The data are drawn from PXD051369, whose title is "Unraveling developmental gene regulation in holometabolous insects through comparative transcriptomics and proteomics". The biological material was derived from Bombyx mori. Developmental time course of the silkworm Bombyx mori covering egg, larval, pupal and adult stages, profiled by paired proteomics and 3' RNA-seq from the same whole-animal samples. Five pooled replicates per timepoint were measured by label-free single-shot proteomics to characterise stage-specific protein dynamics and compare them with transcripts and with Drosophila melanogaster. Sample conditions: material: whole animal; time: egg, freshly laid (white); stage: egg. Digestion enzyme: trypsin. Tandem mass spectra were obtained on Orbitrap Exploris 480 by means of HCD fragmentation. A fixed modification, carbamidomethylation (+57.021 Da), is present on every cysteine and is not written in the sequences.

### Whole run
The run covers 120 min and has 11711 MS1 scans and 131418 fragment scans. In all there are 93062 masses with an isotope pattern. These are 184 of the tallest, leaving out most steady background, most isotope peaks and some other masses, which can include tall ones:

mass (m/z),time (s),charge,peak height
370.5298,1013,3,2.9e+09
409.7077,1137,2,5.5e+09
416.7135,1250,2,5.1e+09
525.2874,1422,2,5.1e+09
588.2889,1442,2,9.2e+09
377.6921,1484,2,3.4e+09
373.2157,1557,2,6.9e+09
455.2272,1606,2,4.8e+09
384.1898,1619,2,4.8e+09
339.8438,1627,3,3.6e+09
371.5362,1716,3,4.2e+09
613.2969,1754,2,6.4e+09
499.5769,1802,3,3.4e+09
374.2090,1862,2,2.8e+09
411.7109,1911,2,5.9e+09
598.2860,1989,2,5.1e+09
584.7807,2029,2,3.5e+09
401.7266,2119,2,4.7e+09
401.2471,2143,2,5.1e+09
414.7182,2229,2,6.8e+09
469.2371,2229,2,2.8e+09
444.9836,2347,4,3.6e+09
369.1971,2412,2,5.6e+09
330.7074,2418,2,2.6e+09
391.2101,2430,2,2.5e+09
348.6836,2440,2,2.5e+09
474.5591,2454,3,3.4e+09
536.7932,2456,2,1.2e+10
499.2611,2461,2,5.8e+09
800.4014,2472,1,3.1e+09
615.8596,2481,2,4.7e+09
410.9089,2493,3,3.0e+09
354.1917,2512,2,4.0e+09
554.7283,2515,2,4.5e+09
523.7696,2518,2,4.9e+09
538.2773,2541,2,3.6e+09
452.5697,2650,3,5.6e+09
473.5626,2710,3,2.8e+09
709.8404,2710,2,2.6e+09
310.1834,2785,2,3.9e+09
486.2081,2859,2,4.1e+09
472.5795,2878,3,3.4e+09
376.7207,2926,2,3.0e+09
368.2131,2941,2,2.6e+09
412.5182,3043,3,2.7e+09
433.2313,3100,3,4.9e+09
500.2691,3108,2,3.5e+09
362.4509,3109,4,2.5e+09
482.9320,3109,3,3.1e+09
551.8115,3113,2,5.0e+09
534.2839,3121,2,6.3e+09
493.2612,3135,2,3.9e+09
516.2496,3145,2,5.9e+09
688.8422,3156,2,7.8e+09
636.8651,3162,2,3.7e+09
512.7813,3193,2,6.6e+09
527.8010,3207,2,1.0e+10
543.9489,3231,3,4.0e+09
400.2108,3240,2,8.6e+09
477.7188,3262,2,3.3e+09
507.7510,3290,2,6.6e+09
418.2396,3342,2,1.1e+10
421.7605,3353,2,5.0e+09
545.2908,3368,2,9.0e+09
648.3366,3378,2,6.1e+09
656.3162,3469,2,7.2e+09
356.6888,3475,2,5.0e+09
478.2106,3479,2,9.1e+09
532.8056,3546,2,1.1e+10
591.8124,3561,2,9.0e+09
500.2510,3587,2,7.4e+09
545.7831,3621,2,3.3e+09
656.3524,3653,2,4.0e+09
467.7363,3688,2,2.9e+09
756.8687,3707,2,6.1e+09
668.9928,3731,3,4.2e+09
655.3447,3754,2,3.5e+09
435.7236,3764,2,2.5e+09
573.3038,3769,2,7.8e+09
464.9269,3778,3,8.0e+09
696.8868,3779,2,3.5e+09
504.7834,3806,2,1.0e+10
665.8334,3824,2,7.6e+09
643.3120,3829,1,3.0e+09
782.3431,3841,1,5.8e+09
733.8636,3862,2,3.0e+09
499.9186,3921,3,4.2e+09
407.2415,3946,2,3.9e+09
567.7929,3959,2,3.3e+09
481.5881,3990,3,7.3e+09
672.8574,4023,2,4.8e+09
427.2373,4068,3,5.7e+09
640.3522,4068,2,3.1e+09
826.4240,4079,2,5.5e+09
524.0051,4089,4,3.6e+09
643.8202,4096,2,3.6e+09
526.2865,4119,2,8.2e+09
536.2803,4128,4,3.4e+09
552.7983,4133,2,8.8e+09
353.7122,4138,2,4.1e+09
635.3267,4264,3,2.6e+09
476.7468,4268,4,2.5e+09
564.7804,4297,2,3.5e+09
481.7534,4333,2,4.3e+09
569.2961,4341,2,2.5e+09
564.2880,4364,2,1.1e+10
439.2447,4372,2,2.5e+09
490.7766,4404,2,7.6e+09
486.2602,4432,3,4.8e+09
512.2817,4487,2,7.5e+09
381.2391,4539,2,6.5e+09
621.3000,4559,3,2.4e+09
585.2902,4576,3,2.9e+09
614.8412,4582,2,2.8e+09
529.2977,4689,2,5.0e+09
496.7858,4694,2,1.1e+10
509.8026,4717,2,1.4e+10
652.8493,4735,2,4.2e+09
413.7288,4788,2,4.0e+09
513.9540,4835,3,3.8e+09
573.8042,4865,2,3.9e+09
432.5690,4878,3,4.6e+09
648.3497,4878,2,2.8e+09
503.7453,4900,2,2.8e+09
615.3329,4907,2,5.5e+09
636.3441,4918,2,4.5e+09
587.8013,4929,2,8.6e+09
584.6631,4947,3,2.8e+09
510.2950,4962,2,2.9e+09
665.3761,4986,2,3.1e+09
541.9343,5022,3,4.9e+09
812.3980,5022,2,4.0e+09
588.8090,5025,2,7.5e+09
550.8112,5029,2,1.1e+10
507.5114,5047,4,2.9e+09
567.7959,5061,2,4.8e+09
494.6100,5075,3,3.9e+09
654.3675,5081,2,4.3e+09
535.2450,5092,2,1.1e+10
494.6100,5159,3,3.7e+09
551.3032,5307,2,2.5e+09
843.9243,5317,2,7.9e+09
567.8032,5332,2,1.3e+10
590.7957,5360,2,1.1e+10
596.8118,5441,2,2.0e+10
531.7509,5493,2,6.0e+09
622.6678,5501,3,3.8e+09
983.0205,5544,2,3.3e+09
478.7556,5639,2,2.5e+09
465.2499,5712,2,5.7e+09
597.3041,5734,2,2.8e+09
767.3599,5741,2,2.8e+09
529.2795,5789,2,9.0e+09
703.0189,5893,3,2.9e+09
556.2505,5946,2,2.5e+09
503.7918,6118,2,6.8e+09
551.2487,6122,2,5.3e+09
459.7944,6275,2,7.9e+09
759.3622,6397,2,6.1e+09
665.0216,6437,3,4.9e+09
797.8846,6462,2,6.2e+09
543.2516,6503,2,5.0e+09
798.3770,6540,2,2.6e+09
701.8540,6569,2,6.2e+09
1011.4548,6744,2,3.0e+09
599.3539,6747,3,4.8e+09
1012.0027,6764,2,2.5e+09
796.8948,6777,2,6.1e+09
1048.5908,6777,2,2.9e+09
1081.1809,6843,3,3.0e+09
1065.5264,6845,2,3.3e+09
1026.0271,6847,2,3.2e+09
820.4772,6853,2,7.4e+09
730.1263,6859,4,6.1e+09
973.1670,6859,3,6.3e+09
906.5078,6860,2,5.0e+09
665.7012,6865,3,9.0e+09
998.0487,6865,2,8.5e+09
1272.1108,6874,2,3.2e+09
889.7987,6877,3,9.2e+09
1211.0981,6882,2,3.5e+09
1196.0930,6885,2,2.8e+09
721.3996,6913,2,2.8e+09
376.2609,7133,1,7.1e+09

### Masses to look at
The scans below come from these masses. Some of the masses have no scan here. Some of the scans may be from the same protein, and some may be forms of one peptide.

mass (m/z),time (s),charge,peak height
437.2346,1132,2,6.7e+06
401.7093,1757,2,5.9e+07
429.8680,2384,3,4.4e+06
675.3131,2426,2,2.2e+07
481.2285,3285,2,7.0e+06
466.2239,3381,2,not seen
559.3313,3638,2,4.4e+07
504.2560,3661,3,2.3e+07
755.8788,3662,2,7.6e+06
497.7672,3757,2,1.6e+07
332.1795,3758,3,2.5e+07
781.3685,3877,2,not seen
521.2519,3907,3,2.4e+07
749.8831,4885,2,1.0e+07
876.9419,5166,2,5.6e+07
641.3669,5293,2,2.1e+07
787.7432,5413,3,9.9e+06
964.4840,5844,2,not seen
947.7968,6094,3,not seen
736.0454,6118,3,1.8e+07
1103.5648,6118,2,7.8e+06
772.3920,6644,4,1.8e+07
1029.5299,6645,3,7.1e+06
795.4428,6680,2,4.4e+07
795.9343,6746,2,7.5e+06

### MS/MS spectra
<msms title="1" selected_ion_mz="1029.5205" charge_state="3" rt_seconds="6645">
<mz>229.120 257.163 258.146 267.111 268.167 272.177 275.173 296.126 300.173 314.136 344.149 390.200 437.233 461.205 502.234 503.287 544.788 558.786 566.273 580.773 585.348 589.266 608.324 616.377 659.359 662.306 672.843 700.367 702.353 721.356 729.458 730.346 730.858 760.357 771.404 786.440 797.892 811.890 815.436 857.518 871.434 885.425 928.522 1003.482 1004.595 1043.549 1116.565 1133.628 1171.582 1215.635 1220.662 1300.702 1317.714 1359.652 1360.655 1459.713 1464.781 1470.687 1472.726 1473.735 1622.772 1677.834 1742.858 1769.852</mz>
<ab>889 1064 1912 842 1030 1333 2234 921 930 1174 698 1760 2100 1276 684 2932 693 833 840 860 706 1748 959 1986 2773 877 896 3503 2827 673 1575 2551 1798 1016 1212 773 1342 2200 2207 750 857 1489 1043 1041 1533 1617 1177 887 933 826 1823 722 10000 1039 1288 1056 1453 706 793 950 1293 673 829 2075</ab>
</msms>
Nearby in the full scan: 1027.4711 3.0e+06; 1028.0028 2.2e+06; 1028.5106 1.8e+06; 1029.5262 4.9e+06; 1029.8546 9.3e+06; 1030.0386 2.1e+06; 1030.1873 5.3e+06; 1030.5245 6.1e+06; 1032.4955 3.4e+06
Possible peptides:
1. LWHEGHKDIVEDYFPSEFQLILDQK: 99%
Peak labels:
275.173: y2
390.200: y3
503.287: y4
616.377: y5
729.458: y6
857.518: y7
1004.595: y8
1133.628: y9
1220.662: y10
1317.714: y11
659.359: y11 2+
1464.781: y12
1742.858: y14
300.173: b2
437.233: b3
566.273: b4
760.357: b6
1003.482: b8
1116.565: b9
558.786: b9 2+
1215.635: b10
608.324: b10 2+
672.843: b11 2+
1459.713: b12
1622.772: b13
811.890: b13 2+
1769.852: b14
885.425: b14 2+
257.163: y2-H2O
258.146: y2-NH3
1300.702: y11-NH3
871.434: b7-NH3
721.356: b12-H2O 2+
272.177: a2
229.120: internal DI
267.111: internal HE
296.126: internal PSE-H2O
314.136: internal PSE
344.149: internal VED
461.205: internal FPSE
589.266: internal PSEFQ
702.353: internal PSEFQL

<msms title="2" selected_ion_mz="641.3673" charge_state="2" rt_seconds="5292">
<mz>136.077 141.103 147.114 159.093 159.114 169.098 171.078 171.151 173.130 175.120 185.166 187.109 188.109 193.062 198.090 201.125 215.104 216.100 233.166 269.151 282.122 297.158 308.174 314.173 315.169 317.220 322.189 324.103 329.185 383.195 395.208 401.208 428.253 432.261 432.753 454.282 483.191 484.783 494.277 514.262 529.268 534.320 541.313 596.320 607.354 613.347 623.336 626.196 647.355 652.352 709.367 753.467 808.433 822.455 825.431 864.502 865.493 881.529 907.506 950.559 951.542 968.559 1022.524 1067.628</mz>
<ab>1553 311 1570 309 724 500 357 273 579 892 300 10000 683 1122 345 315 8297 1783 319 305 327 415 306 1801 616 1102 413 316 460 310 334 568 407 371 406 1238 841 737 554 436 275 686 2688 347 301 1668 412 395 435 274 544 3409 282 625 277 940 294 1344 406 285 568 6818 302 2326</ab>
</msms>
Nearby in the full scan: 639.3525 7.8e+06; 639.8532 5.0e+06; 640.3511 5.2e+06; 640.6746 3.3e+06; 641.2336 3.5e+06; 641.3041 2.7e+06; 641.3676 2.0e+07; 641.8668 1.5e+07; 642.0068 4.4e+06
Possible peptides:
1. DVVSQLVSHGIK: 99%
Peak labels:
147.114: y1
317.220: y3
454.282: y4
541.313: y5
753.467: y7
881.529: y8
968.559: y9
484.783: y9 2+
1067.628: y10
534.320: y10 2+
215.104: b2
314.173: b3
401.208: b4
529.268: b5
1022.524: b10
864.502: y8-NH3
432.261: y8-H2O 2+
432.753: y8-NH3 2+
383.195: b4-H2O
187.109: a2
198.090: internal SQ-H2O
216.100: internal SQ
282.122: internal SHG
297.158: internal VSQ-H2O
308.174: internal HGI
315.169: internal VSQ
329.185: internal SQL
395.208: internal SHGI
428.253: internal VSQL

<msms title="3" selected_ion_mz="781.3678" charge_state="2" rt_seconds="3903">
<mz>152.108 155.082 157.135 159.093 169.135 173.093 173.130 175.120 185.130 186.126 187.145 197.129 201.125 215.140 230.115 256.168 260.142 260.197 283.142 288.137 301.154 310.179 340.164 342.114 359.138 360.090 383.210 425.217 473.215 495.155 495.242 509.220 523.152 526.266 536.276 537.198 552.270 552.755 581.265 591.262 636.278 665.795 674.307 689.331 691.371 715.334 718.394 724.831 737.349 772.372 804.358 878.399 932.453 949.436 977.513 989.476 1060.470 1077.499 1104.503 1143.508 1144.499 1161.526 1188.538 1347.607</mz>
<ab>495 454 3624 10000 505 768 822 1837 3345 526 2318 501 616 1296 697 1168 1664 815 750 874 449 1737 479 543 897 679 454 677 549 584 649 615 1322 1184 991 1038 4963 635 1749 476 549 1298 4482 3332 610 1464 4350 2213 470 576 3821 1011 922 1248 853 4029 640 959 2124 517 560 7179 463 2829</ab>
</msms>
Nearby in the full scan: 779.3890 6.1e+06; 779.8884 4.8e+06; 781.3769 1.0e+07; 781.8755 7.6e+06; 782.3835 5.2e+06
Possible peptides:
1. LTWGDGKDYTSYR: 90%
Peak labels:
175.120: y1
425.217: y3
526.266: y4
689.331: y5
804.358: y6
932.453: y7
989.476: y8
495.242: y8 2+
1104.503: y9
552.755: y9 2+
1161.526: y10
581.265: y10 2+
1347.607: y11
674.307: y11 2+
724.831: y12 2+
215.140: b2
1143.508: y10-H2O
1144.499: y10-NH3
665.795: y11-NH3 2+
197.129: b2-H2O
383.210: b3-H2O
187.145: a2
772.372: p-H2O 2+
186.126: internal GK
260.142: internal TW-CO
288.137: internal TW
301.154: internal DGK
359.138: internal WGD
159.093: W immonium

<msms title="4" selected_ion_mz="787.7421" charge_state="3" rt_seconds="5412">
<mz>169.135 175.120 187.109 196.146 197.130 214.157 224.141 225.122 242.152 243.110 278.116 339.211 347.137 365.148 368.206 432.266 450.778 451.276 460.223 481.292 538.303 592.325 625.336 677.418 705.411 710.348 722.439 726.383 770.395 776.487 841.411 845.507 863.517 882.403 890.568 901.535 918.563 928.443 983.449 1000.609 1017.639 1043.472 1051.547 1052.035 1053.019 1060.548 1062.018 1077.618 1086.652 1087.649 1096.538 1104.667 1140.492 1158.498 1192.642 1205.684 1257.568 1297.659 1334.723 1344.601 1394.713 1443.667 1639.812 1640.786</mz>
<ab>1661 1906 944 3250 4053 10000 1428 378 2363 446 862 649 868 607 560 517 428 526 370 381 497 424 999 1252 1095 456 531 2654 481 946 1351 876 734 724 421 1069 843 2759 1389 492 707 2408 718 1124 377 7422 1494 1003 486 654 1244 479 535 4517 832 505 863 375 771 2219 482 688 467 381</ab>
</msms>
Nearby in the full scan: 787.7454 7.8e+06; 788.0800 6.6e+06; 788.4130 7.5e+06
Possible peptides:
1. QIPNRIPVVSVDDSDTSSYIR: 99%
Peak labels:
175.120: y1
538.303: y4
625.336: y5
726.383: y6
841.411: y7
928.443: y8
1043.472: y9
1158.498: y10
1257.568: y11
1344.601: y12
1443.667: y13
1060.548: y19 2+
242.152: b2
722.439: b6
918.563: b8
1104.667: b10
1140.492: y10-H2O
1051.547: y19-H2O 2+
1052.035: y19-NH3 2+
224.141: b2-H2O
225.122: b2-NH3
592.325: b5-NH3
705.411: b6-NH3
901.535: b8-NH3
450.778: b8-H2O 2+
1000.609: b9-NH3
1086.652: b10-H2O
214.157: a2
890.568: a8
169.135: internal PV-CO
187.109: internal VS
197.130: internal PV
368.206: internal PNR
481.292: internal IPNR
677.418: internal PNRIPV
1087.649: b10-H2O iso1

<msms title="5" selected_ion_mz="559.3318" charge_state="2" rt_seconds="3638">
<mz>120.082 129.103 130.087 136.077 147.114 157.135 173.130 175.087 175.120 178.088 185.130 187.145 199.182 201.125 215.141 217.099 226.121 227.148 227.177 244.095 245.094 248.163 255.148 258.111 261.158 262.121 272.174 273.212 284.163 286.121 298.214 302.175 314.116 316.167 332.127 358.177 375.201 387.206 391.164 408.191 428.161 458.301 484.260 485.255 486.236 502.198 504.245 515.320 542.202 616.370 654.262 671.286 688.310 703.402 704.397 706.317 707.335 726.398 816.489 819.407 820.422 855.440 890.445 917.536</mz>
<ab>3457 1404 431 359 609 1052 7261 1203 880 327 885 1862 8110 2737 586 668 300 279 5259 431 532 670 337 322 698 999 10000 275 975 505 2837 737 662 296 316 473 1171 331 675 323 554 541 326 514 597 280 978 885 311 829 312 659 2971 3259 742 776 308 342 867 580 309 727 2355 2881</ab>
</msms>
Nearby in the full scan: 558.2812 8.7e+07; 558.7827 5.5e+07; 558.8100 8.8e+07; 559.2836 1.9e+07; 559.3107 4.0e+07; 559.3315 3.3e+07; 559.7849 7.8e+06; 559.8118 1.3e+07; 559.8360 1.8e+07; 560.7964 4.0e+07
Possible peptides:
1. TVTISTGPITK: 99%
Peak labels:
147.114: y1
248.163: y2
458.301: y4
515.320: y5
616.370: y6
703.402: y7
816.489: y8
917.536: y9
201.125: b2
302.175: b3
129.103: y1-H2O
130.087: y1-NH3
284.163: b3-H2O
173.130: a2

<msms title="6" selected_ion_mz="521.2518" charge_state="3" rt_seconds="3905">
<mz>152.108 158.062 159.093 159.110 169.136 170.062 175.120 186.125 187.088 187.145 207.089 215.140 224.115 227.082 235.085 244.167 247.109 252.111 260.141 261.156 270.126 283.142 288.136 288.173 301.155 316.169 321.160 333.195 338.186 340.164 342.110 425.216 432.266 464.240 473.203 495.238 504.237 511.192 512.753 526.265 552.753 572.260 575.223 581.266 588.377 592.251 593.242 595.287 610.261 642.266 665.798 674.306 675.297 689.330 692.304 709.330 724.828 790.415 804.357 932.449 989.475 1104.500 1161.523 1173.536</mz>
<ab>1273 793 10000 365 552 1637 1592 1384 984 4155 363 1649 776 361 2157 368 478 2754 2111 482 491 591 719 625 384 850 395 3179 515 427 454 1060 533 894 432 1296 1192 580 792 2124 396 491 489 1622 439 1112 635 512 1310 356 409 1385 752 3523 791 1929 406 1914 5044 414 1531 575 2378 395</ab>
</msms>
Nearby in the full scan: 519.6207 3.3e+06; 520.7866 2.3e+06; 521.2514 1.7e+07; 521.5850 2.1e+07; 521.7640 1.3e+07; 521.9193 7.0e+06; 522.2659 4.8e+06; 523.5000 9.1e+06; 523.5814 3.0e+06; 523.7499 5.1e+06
Same neutral mass as scan 3, at another charge and at about the same time. The peaks in common include scan 3's y8, y8 2+, y9, y9 2+, y10, y10 2+, y11 2+ and y12 2+.
Possible peptides:
1. LTWGDGKDYTSYR: 99%
Peak labels:
175.120: y1
338.186: y2
425.216: y3
526.265: y4
689.330: y5
804.357: y6
932.449: y7
989.475: y8
495.238: y8 2+
1104.500: y9
552.753: y9 2+
1161.523: y10
581.266: y10 2+
674.306: y11 2+
724.828: y12 2+
215.140: b2
321.160: y2-NH3
572.260: y10-H2O 2+
665.798: y11-NH3 2+
187.145: a2
186.125: internal GK
260.141: internal TW-CO
270.126: internal TW-H2O
288.136: internal TW
301.155: internal DGK
159.093: W immonium

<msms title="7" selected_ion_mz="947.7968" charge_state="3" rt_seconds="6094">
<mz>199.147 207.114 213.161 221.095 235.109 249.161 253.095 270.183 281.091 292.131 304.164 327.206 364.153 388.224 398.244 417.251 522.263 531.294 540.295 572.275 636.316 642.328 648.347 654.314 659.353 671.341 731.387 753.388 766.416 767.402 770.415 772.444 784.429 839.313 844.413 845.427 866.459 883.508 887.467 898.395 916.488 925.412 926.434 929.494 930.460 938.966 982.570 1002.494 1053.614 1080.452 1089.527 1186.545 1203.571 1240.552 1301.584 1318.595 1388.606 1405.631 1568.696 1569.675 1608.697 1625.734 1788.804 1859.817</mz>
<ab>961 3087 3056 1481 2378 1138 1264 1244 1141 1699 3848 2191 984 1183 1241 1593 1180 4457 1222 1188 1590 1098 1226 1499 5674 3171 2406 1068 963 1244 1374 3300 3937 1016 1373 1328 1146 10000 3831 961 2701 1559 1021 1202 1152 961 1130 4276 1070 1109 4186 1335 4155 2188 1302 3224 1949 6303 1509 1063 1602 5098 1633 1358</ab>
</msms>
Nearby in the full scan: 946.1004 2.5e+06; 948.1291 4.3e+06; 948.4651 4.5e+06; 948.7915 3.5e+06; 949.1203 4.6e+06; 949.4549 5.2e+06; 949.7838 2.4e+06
Possible peptides:
1. IVNASEGLVVAYGYSDNSDDIQNLER: 99%
Peak labels:
304.164: y2
417.251: y3
531.294: y4
659.353: y5
772.444: y6
887.467: y7
1002.494: y8
1089.527: y9
1203.571: y10
1318.595: y11
1405.631: y12
1568.696: y13
1859.817: y16
213.161: b2
327.206: b3
398.244: b4
671.341: b7
784.429: b8
982.570: b10
642.328: y5-NH3
1186.545: y10-NH3
1301.584: y11-NH3
1388.606: y12-NH3
1608.697: y14-NH3
654.314: b7-NH3
766.416: b8-H2O
767.402: b8-NH3
199.147: internal VV
207.114: internal AY-CO
221.095: internal YG
235.109: internal AY
270.183: internal GLV
292.131: internal AYG

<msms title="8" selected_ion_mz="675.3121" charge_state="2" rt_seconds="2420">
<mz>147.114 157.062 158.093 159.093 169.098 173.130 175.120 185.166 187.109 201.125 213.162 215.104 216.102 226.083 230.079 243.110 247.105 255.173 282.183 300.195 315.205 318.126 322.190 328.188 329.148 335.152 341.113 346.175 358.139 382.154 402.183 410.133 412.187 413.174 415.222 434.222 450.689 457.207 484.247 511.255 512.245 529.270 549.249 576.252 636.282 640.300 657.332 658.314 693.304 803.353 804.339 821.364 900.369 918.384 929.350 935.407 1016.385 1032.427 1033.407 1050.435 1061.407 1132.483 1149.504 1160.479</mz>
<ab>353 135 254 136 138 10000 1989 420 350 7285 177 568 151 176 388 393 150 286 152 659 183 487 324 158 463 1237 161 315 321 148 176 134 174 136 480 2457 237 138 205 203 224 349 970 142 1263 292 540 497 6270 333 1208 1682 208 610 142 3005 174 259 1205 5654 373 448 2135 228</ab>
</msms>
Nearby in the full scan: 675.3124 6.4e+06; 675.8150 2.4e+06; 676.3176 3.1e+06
Possible peptides:
1. SLVDNQGSDVCR: 99%
Peak labels:
175.120: y1
335.152: y2
434.222: y3
549.249: y4
636.282: y5
693.304: y6
821.364: y7
935.407: y8
1050.435: y9
1149.504: y10
201.125: b2
300.195: b3
415.222: b4
529.270: b5
657.332: b6
158.093: y1-NH3
318.126: y2-NH3
803.353: y7-H2O
804.339: y7-NH3
402.183: y7-H2O 2+
918.384: y8-NH3
1032.427: y9-H2O
1033.407: y9-NH3
1132.483: y10-NH3
282.183: b3-H2O
511.255: b5-H2O
640.300: b6-NH3
173.130: a2
185.166: internal LV-CO
187.109: internal VD-CO
213.162: internal LV
215.104: internal VD
230.079: internal DN
243.110: internal NQ
328.188: internal LVD
329.148: internal VDN
358.139: internal DNQ
457.207: internal VDNQ

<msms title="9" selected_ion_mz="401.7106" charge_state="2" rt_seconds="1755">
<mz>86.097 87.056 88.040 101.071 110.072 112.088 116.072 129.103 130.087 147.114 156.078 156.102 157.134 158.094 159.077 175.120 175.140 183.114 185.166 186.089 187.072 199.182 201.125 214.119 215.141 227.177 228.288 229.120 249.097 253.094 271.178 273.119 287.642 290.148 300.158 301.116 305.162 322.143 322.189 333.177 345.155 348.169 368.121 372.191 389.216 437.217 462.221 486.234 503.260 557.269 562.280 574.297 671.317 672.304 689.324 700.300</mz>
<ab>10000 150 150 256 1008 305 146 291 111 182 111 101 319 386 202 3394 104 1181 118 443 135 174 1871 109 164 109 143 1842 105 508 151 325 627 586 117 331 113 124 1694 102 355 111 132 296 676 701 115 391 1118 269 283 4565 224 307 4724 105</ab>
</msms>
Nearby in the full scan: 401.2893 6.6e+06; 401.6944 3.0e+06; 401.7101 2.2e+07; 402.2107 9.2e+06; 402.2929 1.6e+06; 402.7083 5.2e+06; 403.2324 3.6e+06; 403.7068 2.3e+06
Possible peptides:
1. LDANVDR: 95%
Peak labels:
175.120: y1
290.148: y2
389.216: y3
503.260: y4
574.297: y5
689.324: y6
229.120: b2
300.158: b3
158.094: y1-NH3
273.119: y2-NH3
372.191: y3-NH3
486.234: y4-NH3
557.269: y5-NH3
671.317: y6-H2O
672.304: y6-NH3
201.125: a2
159.077: internal DA-CO
186.089: internal AN
187.072: internal DA
214.119: internal NV
301.116: internal DAN
86.097: L/I immonium
87.056: N immonium
88.040: D immonium
112.088: R-NH3 immonium

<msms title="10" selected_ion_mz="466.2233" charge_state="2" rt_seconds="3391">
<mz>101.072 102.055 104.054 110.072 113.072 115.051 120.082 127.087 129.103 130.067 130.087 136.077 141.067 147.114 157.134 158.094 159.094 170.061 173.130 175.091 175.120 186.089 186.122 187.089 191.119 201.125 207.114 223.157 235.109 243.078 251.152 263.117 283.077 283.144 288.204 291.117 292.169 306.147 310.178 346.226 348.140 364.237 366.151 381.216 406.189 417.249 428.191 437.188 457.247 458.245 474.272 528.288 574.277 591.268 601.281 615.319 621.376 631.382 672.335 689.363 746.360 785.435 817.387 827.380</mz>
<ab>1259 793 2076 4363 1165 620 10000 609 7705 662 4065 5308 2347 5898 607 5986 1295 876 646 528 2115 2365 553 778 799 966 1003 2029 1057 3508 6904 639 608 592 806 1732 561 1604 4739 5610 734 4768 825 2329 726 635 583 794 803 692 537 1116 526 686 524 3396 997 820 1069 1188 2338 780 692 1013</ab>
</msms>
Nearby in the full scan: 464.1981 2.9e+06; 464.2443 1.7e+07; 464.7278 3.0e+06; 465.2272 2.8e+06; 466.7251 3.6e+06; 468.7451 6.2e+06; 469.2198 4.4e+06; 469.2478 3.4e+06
Possible peptides:
1. NAMSFAYK: 99%
Peak labels:
147.114: y1
310.178: y2
381.216: y3
528.288: y4
615.319: y5
746.360: y6
186.089: b2
129.103: y1-H2O
130.087: y1-NH3
292.169: y2-H2O
158.094: a2
207.114: internal SF-CO
235.109: internal SF
306.147: internal SFA
348.140: internal MSF-H2O
366.151: internal MSF
437.188: internal AMSF
104.054: M immonium
120.082: F immonium
136.077: Y immonium

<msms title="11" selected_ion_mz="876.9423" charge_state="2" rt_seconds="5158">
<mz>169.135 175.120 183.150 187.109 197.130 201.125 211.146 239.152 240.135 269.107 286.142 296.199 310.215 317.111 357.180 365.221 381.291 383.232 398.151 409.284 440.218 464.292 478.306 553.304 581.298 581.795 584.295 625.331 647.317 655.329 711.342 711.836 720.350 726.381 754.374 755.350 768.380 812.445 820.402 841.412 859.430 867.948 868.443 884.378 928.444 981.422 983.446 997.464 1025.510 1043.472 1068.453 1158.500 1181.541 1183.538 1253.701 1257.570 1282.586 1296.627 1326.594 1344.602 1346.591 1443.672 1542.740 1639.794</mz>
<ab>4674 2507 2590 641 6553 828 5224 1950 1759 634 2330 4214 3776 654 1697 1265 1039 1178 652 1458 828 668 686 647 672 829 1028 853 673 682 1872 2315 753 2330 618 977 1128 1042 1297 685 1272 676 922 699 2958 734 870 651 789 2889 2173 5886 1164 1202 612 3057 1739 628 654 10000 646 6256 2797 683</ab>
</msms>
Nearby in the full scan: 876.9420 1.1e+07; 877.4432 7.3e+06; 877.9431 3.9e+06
Compared with scan 4, the neutral mass is about 608.33 Da lighter. The peaks in common include that scan's y6, y7, y8, y9, y10, y11, y12 and y13.
Possible peptides:
1. IPVVSVDDSDTSSYIR: 99%
Peak labels:
175.120: y1
625.331: y5
726.381: y6
841.412: y7
928.444: y8
1043.472: y9
1158.500: y10
1257.570: y11
1344.602: y12
1443.672: y13
1542.740: y14
1639.794: y15
820.402: y15 2+
211.146: b2
310.215: b3
409.284: b4
1326.594: y12-H2O
478.306: b5-H2O
183.150: a2
381.291: a4
169.135: internal PV-CO
187.109: internal VS
197.130: internal PV
296.199: internal PVV
383.232: internal PVVS

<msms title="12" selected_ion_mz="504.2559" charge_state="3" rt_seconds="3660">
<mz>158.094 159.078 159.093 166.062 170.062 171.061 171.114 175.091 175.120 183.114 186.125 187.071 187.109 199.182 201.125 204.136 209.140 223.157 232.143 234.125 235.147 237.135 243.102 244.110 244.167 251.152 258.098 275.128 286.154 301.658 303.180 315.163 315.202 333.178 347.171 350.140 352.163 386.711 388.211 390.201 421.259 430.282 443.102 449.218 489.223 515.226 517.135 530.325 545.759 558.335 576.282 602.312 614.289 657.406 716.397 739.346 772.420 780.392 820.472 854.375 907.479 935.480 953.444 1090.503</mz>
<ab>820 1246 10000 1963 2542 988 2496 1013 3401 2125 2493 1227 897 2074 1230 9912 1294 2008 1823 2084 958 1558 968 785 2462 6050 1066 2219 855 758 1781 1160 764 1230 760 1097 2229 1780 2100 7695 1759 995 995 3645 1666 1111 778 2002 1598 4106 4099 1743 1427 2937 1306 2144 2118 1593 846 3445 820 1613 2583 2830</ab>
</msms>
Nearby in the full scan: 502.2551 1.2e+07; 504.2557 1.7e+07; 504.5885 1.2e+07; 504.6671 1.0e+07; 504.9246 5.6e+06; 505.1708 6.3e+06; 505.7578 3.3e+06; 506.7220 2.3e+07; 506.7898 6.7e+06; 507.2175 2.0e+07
Possible peptides:
1. GLLHHVDYWGEGK: 99%
Peak labels:
204.136: y2
333.178: y3
390.201: y4
576.282: y5
739.346: y6
854.375: y7
953.444: y8
1090.503: y9
545.759: y9 2+
614.289: y10 2+
171.114: b2
421.259: b4
772.420: b7
386.711: b7 2+
935.480: b8
186.125: y2-H2O
187.109: y2-NH3
907.479: a8
159.078: internal GE-CO
187.071: internal GE
209.140: internal HV-CO
223.157: internal LH-CO
237.135: internal HV
244.110: internal WG
251.152: internal LH
275.128: internal HH
352.163: internal HVD
388.211: internal LHH
489.223: internal HHVD
515.226: internal HVDY
159.093: W immonium

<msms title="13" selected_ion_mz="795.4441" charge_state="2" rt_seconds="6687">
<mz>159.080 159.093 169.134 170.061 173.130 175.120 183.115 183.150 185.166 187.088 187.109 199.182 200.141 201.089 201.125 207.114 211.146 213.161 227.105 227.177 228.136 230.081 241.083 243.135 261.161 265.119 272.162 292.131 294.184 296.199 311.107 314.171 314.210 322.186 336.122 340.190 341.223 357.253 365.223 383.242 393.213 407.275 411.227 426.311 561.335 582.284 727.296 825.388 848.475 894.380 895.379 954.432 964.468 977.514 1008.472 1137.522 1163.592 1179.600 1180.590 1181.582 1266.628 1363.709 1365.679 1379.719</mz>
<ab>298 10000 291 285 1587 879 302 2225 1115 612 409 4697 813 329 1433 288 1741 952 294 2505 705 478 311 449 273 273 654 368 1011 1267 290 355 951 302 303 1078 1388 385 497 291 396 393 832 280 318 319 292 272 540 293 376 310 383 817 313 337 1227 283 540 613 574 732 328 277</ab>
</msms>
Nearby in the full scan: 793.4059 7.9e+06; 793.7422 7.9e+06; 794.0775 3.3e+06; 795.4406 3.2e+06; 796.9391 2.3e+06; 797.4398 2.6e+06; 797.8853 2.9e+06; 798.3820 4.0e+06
Possible peptides:
1. LISLWENNNVIFK: 99%
Peak labels:
294.184: y2
848.475: y7
977.514: y8
1163.592: y9
1363.709: y11
227.177: b2
314.210: b3
296.199: b3-H2O
199.182: a2
173.130: internal IS-CO
183.115: internal IS-H2O
185.166: internal VI-CO
201.125: internal IS
213.161: internal VI
261.161: internal IF
159.093: W immonium

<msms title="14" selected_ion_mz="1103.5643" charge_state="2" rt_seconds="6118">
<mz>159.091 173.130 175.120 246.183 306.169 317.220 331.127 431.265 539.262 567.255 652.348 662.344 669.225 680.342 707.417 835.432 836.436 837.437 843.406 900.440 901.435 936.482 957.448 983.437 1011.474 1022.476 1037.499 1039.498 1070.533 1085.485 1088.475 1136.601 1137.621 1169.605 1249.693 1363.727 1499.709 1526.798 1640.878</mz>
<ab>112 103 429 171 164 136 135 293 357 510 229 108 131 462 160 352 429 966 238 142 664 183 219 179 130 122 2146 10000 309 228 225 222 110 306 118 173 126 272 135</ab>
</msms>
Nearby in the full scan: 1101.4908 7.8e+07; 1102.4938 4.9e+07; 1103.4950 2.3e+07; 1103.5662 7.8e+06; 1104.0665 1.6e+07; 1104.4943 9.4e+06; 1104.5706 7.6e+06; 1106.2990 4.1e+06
Possible peptides:
1. SINDHLYNLVTGGDYINAVK: 99%
Peak labels:
246.183: y2
317.220: y3
431.265: y4
707.417: y6
936.482: y9
1136.601: y11
1249.693: y12
1363.727: y13
1526.798: y14
567.255: b5
680.342: b6
843.406: b7
957.448: b8
1070.533: b9
1169.605: b10
1499.709: b14
173.130: a2
539.262: a5
652.348: a6

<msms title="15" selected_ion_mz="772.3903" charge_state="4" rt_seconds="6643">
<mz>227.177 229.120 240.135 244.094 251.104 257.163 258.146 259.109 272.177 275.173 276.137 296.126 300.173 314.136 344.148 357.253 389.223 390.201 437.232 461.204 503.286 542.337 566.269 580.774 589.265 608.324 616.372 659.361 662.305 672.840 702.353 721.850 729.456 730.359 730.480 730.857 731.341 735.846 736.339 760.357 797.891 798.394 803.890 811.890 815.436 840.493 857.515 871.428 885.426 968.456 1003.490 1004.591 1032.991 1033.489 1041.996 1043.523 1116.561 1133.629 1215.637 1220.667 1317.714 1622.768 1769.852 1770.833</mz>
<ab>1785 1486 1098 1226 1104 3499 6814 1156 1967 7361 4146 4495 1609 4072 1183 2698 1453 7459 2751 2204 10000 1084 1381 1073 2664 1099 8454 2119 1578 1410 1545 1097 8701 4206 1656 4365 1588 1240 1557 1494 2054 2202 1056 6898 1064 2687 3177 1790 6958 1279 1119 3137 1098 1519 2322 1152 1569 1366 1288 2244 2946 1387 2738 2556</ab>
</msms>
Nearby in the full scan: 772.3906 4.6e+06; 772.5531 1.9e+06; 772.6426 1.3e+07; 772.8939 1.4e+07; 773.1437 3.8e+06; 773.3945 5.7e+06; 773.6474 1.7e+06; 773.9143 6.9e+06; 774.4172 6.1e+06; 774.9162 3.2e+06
The same neutral mass as scan 1, at another charge and at about the same time. Shared peaks include scan 1's y5, y6, y7, y8, y9, y10, y11 and y11 2+.
Possible peptides:
1. LWHEGHKDIVEDYFPSEFQLILDQK: 99%
Peak labels:
275.173: y2
390.201: y3
503.286: y4
616.372: y5
729.456: y6
857.515: y7
1004.591: y8
1133.629: y9
1220.667: y10
1317.714: y11
659.361: y11 2+
300.173: b2
437.232: b3
566.269: b4
760.357: b6
1003.490: b8
1116.561: b9
1215.637: b10
608.324: b10 2+
672.840: b11 2+
730.359: b12 2+
1622.768: b13
811.890: b13 2+
1769.852: b14
885.426: b14 2+
1041.996: b17 2+
257.163: y2-H2O
258.146: y2-NH3
840.493: y7-NH3
871.428: b7-NH3
721.850: b12-NH3 2+
968.456: b16-H2O 2+
1032.991: b17-H2O 2+
272.177: a2
227.177: internal LI
229.120: internal DI
244.094: internal DQ
276.137: internal FQ
296.126: internal PSE-H2O
314.136: internal PSE
344.148: internal VED
389.223: internal FQL
461.204: internal FPSE
589.265: internal PSEFQ
702.353: internal PSEFQL
730.857: b12 2+ iso1
1033.489: b17-H2O 2+ iso1

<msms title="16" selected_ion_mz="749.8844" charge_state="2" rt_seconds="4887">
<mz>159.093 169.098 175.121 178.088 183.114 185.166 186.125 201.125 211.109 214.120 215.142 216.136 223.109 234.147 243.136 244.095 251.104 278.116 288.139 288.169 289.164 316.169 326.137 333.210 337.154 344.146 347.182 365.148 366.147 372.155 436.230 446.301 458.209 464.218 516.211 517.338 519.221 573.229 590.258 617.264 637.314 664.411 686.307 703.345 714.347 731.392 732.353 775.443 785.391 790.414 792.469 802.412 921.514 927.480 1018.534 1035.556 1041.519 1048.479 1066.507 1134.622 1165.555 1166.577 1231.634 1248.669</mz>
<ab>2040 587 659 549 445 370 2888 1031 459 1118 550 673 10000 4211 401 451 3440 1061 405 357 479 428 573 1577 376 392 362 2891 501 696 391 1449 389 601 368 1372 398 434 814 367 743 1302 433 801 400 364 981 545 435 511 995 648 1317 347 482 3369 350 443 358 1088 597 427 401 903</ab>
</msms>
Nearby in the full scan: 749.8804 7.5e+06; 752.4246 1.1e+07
Possible peptides:
1. SYNVNEQFALVSK: 99%
Peak labels:
234.147: y2
446.301: y4
517.338: y5
664.411: y6
792.469: y7
921.514: y8
1035.556: y9
1134.622: y10
1248.669: y11
251.104: b2
365.148: b3
464.218: b4
216.136: y2-H2O
775.443: y7-NH3
1018.534: y9-NH3
1231.634: y11-NH3
223.109: a2
337.154: a3
186.125: internal NV-CO
214.120: internal NV
244.095: internal NE
278.116: internal YN
372.155: internal NEQ
519.221: internal NEQF
Likely interfering peptide: EVDINHGDSVVWK, charge 2, m/z 749.38; its peaks: b3 344.146, y7 790.414, y8 927.480, y9 1041.519, b11 1165.555

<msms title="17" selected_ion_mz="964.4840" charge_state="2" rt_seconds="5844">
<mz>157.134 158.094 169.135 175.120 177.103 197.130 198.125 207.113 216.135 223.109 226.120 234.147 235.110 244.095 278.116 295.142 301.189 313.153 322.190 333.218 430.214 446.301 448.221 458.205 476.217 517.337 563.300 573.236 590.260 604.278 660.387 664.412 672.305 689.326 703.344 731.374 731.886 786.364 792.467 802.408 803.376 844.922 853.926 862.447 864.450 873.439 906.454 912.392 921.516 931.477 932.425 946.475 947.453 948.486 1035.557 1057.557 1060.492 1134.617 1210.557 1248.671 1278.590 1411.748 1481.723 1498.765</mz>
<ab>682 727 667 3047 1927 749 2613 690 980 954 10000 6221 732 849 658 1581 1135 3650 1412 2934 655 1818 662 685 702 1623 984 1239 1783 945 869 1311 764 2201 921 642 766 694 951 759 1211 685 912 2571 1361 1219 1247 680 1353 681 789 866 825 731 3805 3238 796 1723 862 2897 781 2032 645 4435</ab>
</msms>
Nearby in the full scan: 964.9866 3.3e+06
Against scan 16, the neutral mass is about 429.20 Da heavier. Recurring here: that scan's y4, y5, y6, y7, y8, y9, y10 and y11.
Possible peptides:
1. GFPQSYNVNEQFALVSK: 99%
Peak labels:
234.147: y2
333.218: y3
446.301: y4
517.337: y5
664.412: y6
792.467: y7
921.516: y8
1035.557: y9
1134.617: y10
1248.671: y11
1411.748: y12
1498.765: y13
862.447: y15 2+
430.214: b4
216.135: y2-H2O
1481.723: y13-NH3
853.926: y15-NH3 2+
177.103: a2
295.142: internal PQS-H2O
313.153: internal PQS
476.217: internal PQSY
590.260: internal PQSYN

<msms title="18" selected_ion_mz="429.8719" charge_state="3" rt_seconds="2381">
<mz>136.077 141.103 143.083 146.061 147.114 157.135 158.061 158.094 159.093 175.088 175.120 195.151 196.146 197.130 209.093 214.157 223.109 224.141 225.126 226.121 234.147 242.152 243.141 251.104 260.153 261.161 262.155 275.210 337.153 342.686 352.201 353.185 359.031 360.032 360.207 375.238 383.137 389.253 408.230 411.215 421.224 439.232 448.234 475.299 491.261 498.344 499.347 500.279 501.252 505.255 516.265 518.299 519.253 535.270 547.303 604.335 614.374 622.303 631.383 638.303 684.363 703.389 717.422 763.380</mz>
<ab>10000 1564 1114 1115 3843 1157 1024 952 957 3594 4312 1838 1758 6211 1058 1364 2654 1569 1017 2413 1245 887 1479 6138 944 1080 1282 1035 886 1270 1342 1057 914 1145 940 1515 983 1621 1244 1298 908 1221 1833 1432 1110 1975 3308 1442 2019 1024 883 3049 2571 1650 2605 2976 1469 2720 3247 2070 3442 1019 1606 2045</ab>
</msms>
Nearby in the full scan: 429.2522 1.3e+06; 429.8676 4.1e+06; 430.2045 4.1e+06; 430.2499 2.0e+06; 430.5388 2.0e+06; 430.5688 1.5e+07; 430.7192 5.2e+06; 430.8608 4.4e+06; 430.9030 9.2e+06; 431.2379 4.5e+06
Possible peptides:
1. DYTSHHVSWR: 90%
Peak labels:
175.120: y1
448.234: y3
547.303: y4
684.363: y5
342.686: y5 2+
411.215: y6 2+
505.255: y8 2+
158.094: y1-NH3
251.104: a2
136.077: Y immonium
159.093: W immonium

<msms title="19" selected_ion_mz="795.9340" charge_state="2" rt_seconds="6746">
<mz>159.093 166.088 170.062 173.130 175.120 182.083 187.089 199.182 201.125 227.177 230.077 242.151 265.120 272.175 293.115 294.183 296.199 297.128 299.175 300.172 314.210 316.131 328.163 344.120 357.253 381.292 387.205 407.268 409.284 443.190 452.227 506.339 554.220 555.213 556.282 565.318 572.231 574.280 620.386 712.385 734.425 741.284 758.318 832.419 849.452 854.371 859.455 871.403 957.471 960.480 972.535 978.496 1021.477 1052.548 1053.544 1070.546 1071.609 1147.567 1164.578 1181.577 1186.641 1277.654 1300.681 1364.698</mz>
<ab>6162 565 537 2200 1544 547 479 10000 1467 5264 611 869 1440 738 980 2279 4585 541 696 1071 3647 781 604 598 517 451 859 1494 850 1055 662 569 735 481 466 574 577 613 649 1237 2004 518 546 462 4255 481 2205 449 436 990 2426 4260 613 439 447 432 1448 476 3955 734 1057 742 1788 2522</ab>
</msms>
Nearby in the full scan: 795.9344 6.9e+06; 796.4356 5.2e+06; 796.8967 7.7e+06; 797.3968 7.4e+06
Relative to scan 13, this peptide measures about 0.98 Da heavier. Recurring here: that scan's b2, b3 and y2. Shifted by that mass: scan 13's y7 to 849.452, y8 to 978.496, y9 to 1164.578, y11 to 1364.698.
Possible peptides:
1. LISLWEN[Deamidated]NNVIFK: 95%
Peak labels:
294.183: y2
407.268: y3
506.339: y4
620.386: y5
734.425: y6
849.452: y7
978.496: y8
1164.578: y9
1277.654: y10
1364.698: y11
227.177: b2
314.210: b3
832.419: y7-NH3
960.480: y8-H2O
574.280: y9-NH3 2+
296.199: b3-H2O
409.284: b4-H2O
199.182: a2
173.130: internal IS-CO
201.125: internal IS
230.077: internal N[Deamidated]N
300.172: internal LW
316.131: internal WE
328.163: internal NNV
344.120: internal N[Deamidated]NN
387.205: internal SLW
443.190: internal N[Deamidated]NNV
159.093: W immonium

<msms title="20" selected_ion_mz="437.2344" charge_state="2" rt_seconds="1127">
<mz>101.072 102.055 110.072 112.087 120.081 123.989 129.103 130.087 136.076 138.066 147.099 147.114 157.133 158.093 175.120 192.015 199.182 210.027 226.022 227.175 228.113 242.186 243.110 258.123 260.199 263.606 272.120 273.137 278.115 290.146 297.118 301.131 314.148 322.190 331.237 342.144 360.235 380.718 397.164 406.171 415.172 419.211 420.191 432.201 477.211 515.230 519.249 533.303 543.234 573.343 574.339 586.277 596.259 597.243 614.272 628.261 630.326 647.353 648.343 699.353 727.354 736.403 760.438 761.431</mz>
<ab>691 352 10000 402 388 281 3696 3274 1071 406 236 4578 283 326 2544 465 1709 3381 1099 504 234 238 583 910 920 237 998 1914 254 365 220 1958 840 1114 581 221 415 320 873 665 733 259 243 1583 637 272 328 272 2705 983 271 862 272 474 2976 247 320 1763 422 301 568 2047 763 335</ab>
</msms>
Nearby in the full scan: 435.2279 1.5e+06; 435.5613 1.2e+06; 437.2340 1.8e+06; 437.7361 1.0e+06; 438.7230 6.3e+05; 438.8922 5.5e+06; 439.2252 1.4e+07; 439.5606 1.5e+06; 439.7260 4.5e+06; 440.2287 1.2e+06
Possible peptides:
1. HYNQALK: 99%
Peak labels:
147.114: y1
260.199: y2
331.237: y3
573.343: y5
736.403: y6
301.131: b2
415.172: b3
543.234: b4
272.120: b4 2+
614.272: b5
727.354: b6
129.103: y1-H2O
130.087: y1-NH3
242.186: y2-H2O
397.164: b3-H2O
263.606: b4-NH3 2+
596.259: b5-H2O
597.243: b5-NH3
273.137: a2
586.277: a5
243.110: internal NQ
278.115: internal YN
314.148: internal NQA
406.171: internal YNQ
477.211: internal YNQA
101.072: Q immonium
110.072: H immonium
136.076: Y immonium

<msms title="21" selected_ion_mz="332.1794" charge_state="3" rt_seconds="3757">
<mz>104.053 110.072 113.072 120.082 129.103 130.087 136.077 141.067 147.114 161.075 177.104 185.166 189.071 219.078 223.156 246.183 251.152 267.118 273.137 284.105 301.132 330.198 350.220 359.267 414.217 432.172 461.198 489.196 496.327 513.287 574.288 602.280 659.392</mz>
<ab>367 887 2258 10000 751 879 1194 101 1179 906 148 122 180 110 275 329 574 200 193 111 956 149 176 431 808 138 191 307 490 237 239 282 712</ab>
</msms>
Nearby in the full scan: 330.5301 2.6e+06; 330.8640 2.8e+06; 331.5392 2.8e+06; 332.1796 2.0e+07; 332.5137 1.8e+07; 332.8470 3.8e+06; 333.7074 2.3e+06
Possible peptides:
1. FGMYHLVK: 99%
Peak labels:
147.114: y1
246.183: y2
359.267: y3
496.327: y4
659.392: y5
330.198: y5 2+
129.103: y1-H2O
130.087: y1-NH3
177.104: a2
161.075: internal GM-CO
189.071: internal GM
223.156: internal HL-CO
251.152: internal HL
273.137: internal YH-CO
301.132: internal YH
350.220: internal HLV
414.217: internal YHL
432.172: internal MYH
489.196: internal GMYH
513.287: internal YHLV
104.053: M immonium
110.072: H immonium
120.082: F immonium
136.077: Y immonium

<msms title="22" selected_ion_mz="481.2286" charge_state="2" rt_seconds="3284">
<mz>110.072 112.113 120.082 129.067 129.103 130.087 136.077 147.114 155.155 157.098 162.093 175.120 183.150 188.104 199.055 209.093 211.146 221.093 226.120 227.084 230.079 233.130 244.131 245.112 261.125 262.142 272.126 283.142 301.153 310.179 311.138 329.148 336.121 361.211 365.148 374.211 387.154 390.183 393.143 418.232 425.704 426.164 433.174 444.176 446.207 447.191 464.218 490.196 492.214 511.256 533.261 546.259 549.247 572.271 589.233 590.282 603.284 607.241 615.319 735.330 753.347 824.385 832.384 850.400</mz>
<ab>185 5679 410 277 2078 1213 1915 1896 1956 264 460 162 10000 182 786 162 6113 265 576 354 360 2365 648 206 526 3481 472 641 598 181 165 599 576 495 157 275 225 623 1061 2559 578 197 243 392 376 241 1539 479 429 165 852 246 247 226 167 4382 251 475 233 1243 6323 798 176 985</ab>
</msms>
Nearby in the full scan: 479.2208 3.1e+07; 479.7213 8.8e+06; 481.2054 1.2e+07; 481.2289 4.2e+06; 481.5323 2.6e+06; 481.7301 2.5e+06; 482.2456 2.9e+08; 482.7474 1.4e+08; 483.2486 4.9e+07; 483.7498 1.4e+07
Possible peptides:
1. NTMSFAYK: 90%
Peak labels:
147.114: y1
310.179: y2
615.319: y5
129.103: y1-H2O
130.087: y1-NH3
511.256: y4-NH3
188.104: a2
120.082: F immonium
136.077: Y immonium

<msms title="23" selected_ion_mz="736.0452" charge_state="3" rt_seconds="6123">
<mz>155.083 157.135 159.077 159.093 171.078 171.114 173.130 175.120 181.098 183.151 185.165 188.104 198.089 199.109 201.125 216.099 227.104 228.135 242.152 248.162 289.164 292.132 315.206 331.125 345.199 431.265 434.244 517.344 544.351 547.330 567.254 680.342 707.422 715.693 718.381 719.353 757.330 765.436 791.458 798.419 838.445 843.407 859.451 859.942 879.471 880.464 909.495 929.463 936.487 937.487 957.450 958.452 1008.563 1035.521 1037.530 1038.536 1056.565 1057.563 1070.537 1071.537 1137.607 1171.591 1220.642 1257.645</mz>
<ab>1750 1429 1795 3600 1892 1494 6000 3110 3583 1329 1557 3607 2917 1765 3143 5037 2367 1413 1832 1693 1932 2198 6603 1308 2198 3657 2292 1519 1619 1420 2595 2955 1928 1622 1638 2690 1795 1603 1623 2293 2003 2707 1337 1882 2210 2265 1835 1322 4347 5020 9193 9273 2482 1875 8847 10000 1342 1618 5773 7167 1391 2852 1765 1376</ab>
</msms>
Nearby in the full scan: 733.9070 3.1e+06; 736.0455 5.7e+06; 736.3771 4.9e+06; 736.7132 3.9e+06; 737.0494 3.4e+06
The same neutral mass as scan 14, in a different charge state and at about the same time. Recurring here: that scan's b5, b6, b7, b8, b9, y4 and y9.
Possible peptides:
1. SINDHLYNLVTGGDYINAVK: 99%
Peak labels:
431.265: y4
544.351: y5
879.471: y8
936.487: y9
1037.530: y10
201.125: b2
567.254: b5
680.342: b6
843.407: b7
957.450: b8
1070.537: b9
880.464: y16-NH3 2+
937.487: y17-H2O 2+
173.130: a2
198.089: internal TGG-H2O
216.099: internal TGG
331.125: internal TGGD
958.452: b8 iso1
1038.536: y10 iso1
1071.537: b9 iso1

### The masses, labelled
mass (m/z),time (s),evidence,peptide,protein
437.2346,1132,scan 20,HYNQALK,Uncharacterized protein (A0A8R2R4A9)
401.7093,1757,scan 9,LDANVDR,Uncharacterized protein (A0A8R2R4A9)
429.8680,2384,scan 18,DYTSHHVSWR,a variant or close relative of Uncharacterized protein (A0A8R2R4A9)
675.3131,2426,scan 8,SLVDNQGSDVCR,Uncharacterized protein (A0A8R2R4A9)
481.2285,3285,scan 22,NTMSFAYK,a variant or close relative of Uncharacterized protein (A0A8R2R4A9)
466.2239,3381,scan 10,NAMSFAYK,Uncharacterized protein (A0A8R2R4A9)
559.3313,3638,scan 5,TVTISTGPITK,Uncharacterized protein (A0A8R2R4A9)
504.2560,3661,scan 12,GLLHHVDYWGEGK,Uncharacterized protein (A0A8R2R4A9)
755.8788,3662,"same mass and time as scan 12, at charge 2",GLLHHVDYWGEGK,Uncharacterized protein (A0A8R2R4A9)
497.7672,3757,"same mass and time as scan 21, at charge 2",FGMYHLVK,Uncharacterized protein (A0A8R2R4A9)
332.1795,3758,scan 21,FGMYHLVK,Uncharacterized protein (A0A8R2R4A9)
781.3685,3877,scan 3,LTWGDGKDYTSYR,Uncharacterized protein (A0A8R2R4A9)
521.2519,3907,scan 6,LTWGDGKDYTSYR,Uncharacterized protein (A0A8R2R4A9)
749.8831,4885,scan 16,SYNVNEQFALVSK,Uncharacterized protein (A0A8R2R4A9)
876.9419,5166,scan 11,IPVVSVDDSDTSSYIR,Uncharacterized protein (A0A8R2R4A9)
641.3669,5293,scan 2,DVVSQLVSHGIK,Uncharacterized protein (A0A8R2R4A9)
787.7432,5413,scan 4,QIPNRIPVVSVDDSDTSSYIR,Uncharacterized protein (A0A8R2R4A9)
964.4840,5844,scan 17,GFPQSYNVNEQFALVSK,Uncharacterized protein (A0A8R2R4A9)
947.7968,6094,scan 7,IVNASEGLVVAYGYSDNSDDIQNLER,Uncharacterized protein (A0A8R2R4A9)
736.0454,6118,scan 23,SINDHLYNLVTGGDYINAVK,Uncharacterized protein (A0A8R2R4A9) (or a close relative)
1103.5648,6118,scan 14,SINDHLYNLVTGGDYINAVK,Uncharacterized protein (A0A8R2R4A9) (or a close relative)
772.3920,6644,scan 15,LWHEGHKDIVEDYFPSEFQLILDQK,Uncharacterized protein (A0A8R2R4A9)
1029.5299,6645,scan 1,LWHEGHKDIVEDYFPSEFQLILDQK,Uncharacterized protein (A0A8R2R4A9)
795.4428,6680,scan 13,LISLWENNNVIFK,Uncharacterized protein (A0A8R2R4A9)
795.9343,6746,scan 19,LISLWEN[Deamidated]NNVIFK,Uncharacterized protein (A0A8R2R4A9)

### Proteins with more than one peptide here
- Scans 1, 2, 3, 4, 5, 6, 7, 8, 9, 10, 11, 12, 13, 14, 15, 16, 17, 18, 19, 20, 21, 22 and 23: 19 peptides of Uncharacterized protein (101737755, A0A8R2R4A9) or of its close relatives.